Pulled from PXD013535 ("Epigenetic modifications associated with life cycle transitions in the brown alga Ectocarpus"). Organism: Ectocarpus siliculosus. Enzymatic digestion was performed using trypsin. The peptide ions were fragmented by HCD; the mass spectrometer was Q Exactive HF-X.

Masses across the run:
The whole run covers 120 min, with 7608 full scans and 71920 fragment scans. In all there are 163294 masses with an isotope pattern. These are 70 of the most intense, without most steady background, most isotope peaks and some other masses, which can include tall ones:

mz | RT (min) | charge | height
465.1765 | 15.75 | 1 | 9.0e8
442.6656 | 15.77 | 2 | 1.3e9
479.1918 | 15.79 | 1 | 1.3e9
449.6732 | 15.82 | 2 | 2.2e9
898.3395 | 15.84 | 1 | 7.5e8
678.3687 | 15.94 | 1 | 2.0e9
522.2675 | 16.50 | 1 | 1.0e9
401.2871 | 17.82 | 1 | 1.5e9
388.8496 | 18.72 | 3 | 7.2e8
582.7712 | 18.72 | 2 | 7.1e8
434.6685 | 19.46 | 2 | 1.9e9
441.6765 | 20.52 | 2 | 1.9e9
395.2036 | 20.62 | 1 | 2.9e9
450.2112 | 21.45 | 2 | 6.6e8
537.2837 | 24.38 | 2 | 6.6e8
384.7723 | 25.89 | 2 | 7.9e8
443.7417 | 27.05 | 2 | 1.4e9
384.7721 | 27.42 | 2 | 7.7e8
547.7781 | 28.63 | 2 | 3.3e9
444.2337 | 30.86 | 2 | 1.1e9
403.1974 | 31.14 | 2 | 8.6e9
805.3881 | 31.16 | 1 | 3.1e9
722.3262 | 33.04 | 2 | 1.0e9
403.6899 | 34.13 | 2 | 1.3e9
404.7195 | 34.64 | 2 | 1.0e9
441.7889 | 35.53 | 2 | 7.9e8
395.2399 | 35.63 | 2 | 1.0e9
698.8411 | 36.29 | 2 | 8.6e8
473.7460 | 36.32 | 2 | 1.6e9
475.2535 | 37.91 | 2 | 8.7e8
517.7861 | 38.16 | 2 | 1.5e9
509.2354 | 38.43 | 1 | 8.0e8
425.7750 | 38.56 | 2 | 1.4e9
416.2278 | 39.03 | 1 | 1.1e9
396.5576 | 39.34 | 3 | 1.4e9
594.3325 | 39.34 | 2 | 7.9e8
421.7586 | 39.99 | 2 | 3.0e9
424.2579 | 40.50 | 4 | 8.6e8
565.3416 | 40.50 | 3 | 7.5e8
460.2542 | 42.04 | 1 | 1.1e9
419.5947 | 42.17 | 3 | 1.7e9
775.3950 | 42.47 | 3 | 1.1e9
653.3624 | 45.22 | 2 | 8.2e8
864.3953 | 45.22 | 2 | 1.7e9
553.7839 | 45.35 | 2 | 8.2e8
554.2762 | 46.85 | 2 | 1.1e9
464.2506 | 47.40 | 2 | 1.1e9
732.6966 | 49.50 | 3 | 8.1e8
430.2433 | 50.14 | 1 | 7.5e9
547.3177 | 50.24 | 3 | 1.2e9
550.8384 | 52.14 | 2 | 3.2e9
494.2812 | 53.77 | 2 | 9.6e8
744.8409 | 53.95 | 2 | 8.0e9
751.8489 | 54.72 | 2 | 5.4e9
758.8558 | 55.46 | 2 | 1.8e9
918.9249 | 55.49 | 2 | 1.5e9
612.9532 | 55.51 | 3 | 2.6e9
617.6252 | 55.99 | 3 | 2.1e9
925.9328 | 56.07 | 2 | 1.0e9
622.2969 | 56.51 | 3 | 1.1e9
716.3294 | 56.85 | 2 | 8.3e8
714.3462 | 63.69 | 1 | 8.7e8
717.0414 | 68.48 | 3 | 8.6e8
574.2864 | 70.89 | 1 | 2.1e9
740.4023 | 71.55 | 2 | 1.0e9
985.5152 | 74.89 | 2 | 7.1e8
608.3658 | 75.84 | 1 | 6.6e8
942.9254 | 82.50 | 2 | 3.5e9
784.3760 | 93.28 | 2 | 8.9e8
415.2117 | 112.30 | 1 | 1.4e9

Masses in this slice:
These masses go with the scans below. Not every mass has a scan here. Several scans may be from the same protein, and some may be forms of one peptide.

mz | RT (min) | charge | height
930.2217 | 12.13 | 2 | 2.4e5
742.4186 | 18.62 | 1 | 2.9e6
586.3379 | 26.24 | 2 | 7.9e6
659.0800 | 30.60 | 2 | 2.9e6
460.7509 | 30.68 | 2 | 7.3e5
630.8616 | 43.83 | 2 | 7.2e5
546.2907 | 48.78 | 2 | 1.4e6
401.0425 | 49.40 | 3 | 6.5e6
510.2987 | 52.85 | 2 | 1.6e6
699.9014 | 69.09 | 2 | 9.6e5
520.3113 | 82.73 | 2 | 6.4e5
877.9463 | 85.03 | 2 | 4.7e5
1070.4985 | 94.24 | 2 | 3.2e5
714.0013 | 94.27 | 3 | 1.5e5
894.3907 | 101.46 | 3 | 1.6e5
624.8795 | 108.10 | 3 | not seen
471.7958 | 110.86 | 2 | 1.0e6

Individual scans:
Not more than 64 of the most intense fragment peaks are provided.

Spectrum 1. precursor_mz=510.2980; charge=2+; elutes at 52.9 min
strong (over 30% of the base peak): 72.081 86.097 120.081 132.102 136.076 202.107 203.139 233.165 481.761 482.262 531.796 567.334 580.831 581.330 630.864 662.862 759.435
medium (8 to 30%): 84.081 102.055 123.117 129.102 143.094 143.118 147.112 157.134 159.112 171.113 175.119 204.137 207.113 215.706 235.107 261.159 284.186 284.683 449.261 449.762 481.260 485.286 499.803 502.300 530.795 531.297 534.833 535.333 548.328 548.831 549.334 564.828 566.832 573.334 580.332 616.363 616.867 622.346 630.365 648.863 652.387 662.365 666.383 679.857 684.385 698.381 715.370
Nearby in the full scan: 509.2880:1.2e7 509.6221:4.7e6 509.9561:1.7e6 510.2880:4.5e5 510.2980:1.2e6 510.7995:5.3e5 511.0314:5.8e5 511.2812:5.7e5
Best hit: FLSVAGQLGK (prob. 0.99)
Source protein: Uncharacterized protein (Esi_0095_0057, D8LU58)
Identified fragments: 72.081 (V immonium); 84.081 (K-NH3 immonium); 86.097 (L/I immonium); 120.081 (F immonium); 129.102 (y1-H2O); 147.112 (y1); 204.137 (y2); 233.165 (a2); 261.159 (b2); 502.300 (y5); 573.334 (y6); 759.435 (y8)

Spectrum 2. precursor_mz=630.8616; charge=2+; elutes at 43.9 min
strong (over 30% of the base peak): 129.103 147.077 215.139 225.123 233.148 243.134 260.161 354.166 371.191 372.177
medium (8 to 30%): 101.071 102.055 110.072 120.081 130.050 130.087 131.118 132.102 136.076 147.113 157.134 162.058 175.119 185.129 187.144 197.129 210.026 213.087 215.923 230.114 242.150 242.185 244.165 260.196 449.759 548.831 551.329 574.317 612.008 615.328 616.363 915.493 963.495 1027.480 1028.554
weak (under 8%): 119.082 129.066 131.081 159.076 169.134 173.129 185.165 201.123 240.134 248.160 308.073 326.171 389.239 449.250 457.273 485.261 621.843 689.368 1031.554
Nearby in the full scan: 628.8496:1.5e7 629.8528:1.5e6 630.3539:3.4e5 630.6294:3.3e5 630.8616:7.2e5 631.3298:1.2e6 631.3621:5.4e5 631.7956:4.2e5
Best hit: LKSQQTTQLTL (prob. 0.85)
Source protein: Similar to histidine triad protein 4 (Esi_0029_0071, D7FVB6)
Identified fragments: 101.071 (Q immonium); 132.102 (y1); 215.139 (y2-H2O); 233.148 (y2); 242.185 (b2); 449.250 (b8-H2O 2+); 457.273 (b4); 574.317 (y10 2+); 915.493 (b8); 1028.554 (b9)

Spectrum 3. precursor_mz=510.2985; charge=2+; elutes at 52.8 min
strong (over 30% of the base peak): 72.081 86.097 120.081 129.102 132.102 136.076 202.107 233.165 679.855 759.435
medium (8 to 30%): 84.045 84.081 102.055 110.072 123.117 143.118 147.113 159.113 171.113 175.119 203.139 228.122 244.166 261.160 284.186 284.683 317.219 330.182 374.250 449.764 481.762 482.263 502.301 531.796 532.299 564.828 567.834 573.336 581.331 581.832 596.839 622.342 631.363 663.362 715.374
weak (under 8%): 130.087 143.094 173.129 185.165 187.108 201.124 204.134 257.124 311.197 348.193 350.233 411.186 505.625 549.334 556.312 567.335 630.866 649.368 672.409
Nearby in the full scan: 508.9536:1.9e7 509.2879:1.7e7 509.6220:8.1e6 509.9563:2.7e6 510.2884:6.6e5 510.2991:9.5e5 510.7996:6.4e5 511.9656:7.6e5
The same precursor as scan 1 and at about the same time. Recurring here: scan 1's b2, y1, y2, y5, y6 and y8.
Best hit: FLSVAGQLGK (prob. 0.99)
Source protein: Uncharacterized protein (Esi_0095_0057, D8LU58)
Identified fragments: 72.081 (V immonium); 84.045 (Q-NH3 immonium); 84.081 (K-NH3 immonium); 86.097 (L/I immonium); 120.081 (F immonium); 129.102 (y1-H2O); 130.087 (y1-NH3); 143.118 (internal-VA-CO); 147.113 (y1); 171.113 (internal-VA); 173.129 (internal-LS-CO); 187.108 (y2-NH3); 201.124 (internal-LS); 204.134 (y2); 233.165 (a2); 257.124 (internal-AGQ); 261.160 (b2); 317.219 (y3); 330.182 (b3-H2O); 348.193 (b3); 502.301 (y5); 556.312 (y6-NH3); 573.336 (y6); 672.409 (y7); 759.435 (y8)

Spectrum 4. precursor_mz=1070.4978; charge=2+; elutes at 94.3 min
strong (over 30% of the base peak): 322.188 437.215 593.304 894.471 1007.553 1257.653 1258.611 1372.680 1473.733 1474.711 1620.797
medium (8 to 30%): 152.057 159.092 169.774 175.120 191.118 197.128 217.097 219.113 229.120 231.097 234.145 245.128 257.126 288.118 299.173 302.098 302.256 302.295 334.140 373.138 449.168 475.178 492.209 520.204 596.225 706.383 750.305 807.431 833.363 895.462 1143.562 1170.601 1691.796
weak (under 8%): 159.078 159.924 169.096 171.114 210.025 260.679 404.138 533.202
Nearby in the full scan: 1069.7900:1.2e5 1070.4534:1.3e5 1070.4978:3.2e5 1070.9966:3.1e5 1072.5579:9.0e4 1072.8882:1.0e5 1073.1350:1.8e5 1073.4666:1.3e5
Best hit: FADDAFTDSYISTIGVDFR (prob. 0.99)
Source protein: Rab1A, RAB family GTPase (Rab1A, D7G118)
Identified fragments: 171.114 (internal-IG); 175.120 (y1); 191.118 (a2); 219.113 (b2); 302.098 (internal-ADD); 322.188 (y2); 334.140 (b3); 373.138 (internal-ADDA); 437.215 (y3); 449.168 (b4); 492.209 (a5); 520.204 (b5); 593.304 (y5); 706.383 (y6); 750.305 (b7-H2O); 807.431 (y7); 894.471 (y8); 1007.553 (y9); 1170.601 (y10); 1257.653 (y11); 1372.680 (y12); 1473.733 (y13); 1620.797 (y14)

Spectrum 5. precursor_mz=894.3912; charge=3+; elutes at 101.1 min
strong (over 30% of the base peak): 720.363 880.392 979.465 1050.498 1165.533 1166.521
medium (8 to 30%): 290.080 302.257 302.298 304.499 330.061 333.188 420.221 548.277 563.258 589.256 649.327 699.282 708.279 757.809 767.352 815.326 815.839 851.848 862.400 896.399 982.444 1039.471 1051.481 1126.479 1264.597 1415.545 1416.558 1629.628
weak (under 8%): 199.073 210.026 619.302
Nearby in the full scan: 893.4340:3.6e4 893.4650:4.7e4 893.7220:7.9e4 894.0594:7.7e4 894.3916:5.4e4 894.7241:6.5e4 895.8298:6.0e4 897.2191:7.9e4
Best hit: no confident match

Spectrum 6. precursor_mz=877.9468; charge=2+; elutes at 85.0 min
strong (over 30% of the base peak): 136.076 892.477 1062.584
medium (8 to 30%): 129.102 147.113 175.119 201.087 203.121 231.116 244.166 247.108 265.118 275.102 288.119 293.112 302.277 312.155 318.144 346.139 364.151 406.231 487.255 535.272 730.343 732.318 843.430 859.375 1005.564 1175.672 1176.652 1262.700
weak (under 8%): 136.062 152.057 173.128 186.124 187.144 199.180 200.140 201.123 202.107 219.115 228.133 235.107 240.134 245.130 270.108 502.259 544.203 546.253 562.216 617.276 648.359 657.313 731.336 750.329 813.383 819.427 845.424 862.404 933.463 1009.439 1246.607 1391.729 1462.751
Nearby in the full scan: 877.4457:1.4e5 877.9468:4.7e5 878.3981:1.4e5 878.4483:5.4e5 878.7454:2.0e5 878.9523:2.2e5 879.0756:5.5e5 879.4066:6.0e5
Best hit: EYAESLGIPFLETSAK (prob. 0.99)
Source protein: Rab1A, RAB family GTPase (Rab1A, D7G118)
Identified fragments: 129.102 (y1-H2O); 136.076 (Y immonium); 147.113 (y1); 200.140 (y2-H2O); 201.087 (internal-AE); 201.123 (y2-NH3); 235.107 (internal-YA); 245.130 (internal-PF); 265.118 (a2); 270.108 (internal-AES-H2O); 275.102 (b2-H2O); 288.119 (internal-AES); 293.112 (b2); 346.139 (b3-H2O); 364.151 (b3); 406.231 (y4); 487.255 (internal-PFLE); 535.272 (y5); 562.216 (b5-H2O); 648.359 (y6); 732.318 (b7-H2O); 750.329 (b7); 892.477 (y8); 1005.564 (y9); 1062.584 (y10); 1175.672 (y11); 1262.700 (y12); 1391.729 (y13)

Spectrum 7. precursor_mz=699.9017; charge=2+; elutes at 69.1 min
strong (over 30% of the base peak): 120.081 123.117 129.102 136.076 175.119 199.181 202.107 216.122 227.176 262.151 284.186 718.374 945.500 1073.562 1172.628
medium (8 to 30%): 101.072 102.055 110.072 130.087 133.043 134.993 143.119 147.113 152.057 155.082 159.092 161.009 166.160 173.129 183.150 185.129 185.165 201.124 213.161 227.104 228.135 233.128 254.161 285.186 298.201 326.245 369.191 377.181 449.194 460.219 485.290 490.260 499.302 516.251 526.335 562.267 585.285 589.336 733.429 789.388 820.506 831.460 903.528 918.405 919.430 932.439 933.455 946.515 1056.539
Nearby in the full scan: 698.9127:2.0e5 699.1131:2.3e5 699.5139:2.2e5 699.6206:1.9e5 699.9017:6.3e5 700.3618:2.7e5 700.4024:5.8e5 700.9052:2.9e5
Best hit: ILVQNLEVLDSR (prob. 0.99)
Source protein: Single-stranded DNA-binding protein (Esi_0004_0157, D8LMF5)
Identified fragments: 101.072 (Q immonium); 102.055 (E immonium); 175.119 (y1); 199.181 (a2); 227.176 (b2); 262.151 (y2); 326.245 (b3); 377.181 (y3); 490.260 (y4); 589.336 (y5); 718.374 (y6); 831.460 (y7); 945.500 (y8); 1056.539 (y9-NH3); 1073.562 (y9); 1172.628 (y10)

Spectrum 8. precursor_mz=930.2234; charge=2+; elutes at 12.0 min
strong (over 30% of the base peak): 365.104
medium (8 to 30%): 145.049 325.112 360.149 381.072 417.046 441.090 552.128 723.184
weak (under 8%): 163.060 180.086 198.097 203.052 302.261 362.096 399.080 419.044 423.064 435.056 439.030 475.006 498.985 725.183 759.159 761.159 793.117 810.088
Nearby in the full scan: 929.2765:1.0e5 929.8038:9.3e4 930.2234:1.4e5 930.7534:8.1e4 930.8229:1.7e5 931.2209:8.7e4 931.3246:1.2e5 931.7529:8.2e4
Best hit: no confident match

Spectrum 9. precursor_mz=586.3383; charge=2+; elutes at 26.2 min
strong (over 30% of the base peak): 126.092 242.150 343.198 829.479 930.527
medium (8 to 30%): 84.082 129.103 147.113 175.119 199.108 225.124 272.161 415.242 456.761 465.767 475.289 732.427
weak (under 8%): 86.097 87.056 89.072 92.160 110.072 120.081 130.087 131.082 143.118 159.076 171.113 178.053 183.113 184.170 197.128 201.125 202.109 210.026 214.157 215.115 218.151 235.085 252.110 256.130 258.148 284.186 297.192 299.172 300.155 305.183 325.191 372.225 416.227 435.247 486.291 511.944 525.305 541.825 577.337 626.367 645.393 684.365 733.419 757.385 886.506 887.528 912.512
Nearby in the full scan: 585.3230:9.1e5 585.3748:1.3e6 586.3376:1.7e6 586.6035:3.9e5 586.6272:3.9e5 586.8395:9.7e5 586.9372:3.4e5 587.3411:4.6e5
Best hit: unknown

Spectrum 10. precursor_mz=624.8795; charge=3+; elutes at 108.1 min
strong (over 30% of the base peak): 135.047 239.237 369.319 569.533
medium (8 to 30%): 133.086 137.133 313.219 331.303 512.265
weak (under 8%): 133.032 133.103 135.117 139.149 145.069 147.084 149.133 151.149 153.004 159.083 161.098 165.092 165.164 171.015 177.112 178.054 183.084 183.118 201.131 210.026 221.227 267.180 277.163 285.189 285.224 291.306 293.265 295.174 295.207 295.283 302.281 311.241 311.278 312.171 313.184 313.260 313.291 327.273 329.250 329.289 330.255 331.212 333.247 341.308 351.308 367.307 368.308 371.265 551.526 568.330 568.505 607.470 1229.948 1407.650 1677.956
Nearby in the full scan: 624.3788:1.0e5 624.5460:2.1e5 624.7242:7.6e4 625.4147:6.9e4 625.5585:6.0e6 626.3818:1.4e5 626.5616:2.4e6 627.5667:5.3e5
Best hit: not identified

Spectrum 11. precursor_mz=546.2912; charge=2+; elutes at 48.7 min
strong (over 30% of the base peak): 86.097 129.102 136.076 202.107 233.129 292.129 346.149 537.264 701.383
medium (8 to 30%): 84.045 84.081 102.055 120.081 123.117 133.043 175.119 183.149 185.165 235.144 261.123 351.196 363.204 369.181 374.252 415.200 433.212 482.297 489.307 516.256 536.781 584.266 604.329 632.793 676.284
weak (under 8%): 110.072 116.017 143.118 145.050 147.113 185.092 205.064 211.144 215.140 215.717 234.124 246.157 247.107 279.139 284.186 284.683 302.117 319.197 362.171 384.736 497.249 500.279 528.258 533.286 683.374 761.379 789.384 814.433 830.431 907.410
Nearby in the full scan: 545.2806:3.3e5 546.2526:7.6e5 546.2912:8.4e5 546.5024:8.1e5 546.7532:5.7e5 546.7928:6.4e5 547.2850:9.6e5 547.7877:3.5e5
Best hit: no confident match

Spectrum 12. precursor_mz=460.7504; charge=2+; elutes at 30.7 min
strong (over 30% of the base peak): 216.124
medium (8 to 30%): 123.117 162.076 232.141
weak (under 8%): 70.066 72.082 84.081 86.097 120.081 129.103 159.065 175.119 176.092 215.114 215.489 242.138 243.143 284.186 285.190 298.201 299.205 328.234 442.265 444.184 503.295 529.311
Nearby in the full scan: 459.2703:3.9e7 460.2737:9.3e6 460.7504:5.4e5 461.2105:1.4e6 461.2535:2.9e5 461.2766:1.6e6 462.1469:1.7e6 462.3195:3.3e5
Best hit: VGNFVQTR (prob. 0.55)
Source protein: Uncharacterized protein (Esi_0048_0006, D7G2J7), if the peptide is right
Identified fragments: 72.082 (V immonium); 120.081 (F immonium); 129.103 (a2); 175.119 (y1); 243.143 (a3); 503.295 (y4)

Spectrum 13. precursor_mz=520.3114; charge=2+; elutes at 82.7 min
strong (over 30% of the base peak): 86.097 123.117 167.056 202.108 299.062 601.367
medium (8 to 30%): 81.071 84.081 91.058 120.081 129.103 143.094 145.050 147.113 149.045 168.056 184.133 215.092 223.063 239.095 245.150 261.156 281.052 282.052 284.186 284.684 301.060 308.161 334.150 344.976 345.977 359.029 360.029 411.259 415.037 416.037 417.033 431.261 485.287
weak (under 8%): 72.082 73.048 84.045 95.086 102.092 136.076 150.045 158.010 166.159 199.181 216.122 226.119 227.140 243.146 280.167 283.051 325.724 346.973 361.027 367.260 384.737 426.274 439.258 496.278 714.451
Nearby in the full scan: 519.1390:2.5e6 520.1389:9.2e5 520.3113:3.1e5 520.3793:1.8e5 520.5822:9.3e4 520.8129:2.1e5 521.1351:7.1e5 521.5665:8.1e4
Best hit: no confident match

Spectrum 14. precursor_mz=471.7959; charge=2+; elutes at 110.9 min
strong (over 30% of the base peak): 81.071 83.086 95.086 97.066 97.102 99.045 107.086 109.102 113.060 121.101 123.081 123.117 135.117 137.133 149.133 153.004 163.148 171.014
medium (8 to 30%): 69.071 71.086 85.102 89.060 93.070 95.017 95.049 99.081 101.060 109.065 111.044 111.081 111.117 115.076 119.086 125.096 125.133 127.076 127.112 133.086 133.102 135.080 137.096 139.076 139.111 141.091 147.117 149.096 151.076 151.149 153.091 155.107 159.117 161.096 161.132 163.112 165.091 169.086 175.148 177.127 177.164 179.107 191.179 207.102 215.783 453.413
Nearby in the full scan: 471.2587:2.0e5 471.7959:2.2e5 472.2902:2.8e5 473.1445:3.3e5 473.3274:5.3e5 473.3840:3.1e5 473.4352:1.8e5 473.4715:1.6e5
Best hit: no reliable match

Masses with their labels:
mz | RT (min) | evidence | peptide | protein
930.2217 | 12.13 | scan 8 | unknown | -
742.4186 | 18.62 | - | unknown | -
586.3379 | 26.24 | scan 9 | unknown | -
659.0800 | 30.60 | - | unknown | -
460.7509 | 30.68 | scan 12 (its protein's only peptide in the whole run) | VGNFVQTR (uncertain) | Uncharacterized protein (D7G2J7), if the peptide is right (rests on one peptide)
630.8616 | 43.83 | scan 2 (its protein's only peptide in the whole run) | LKSQQTTQLTL | Similar to histidine triad protein 4 (D7FVB6) (rests on one peptide)
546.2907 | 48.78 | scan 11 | unknown | -
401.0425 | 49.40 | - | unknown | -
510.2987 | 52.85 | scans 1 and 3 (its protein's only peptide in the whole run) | FLSVAGQLGK | Uncharacterized protein (D8LU58) (rests on one peptide)
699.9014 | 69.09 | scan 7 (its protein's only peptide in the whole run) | ILVQNLEVLDSR | Single-stranded DNA-binding protein (D8LMF5) (rests on one peptide)
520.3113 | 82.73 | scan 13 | unknown | -
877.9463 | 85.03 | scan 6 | EYAESLGIPFLETSAK | Rab1A
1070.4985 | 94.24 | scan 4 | FADDAFTDSYISTIGVDFR | Rab1A
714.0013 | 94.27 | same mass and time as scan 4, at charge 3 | FADDAFTDSYISTIGVDFR | Rab1A
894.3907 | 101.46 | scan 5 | unknown | -
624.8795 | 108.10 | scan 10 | unknown | -
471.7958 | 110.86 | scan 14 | unknown | -

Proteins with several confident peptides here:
- Scans 4 and 6: 2 peptides of Rab1A, RAB family GTPase (Rab1A, D7G118). These scans cover residues 29-47 and 138-153 of its 202 residues.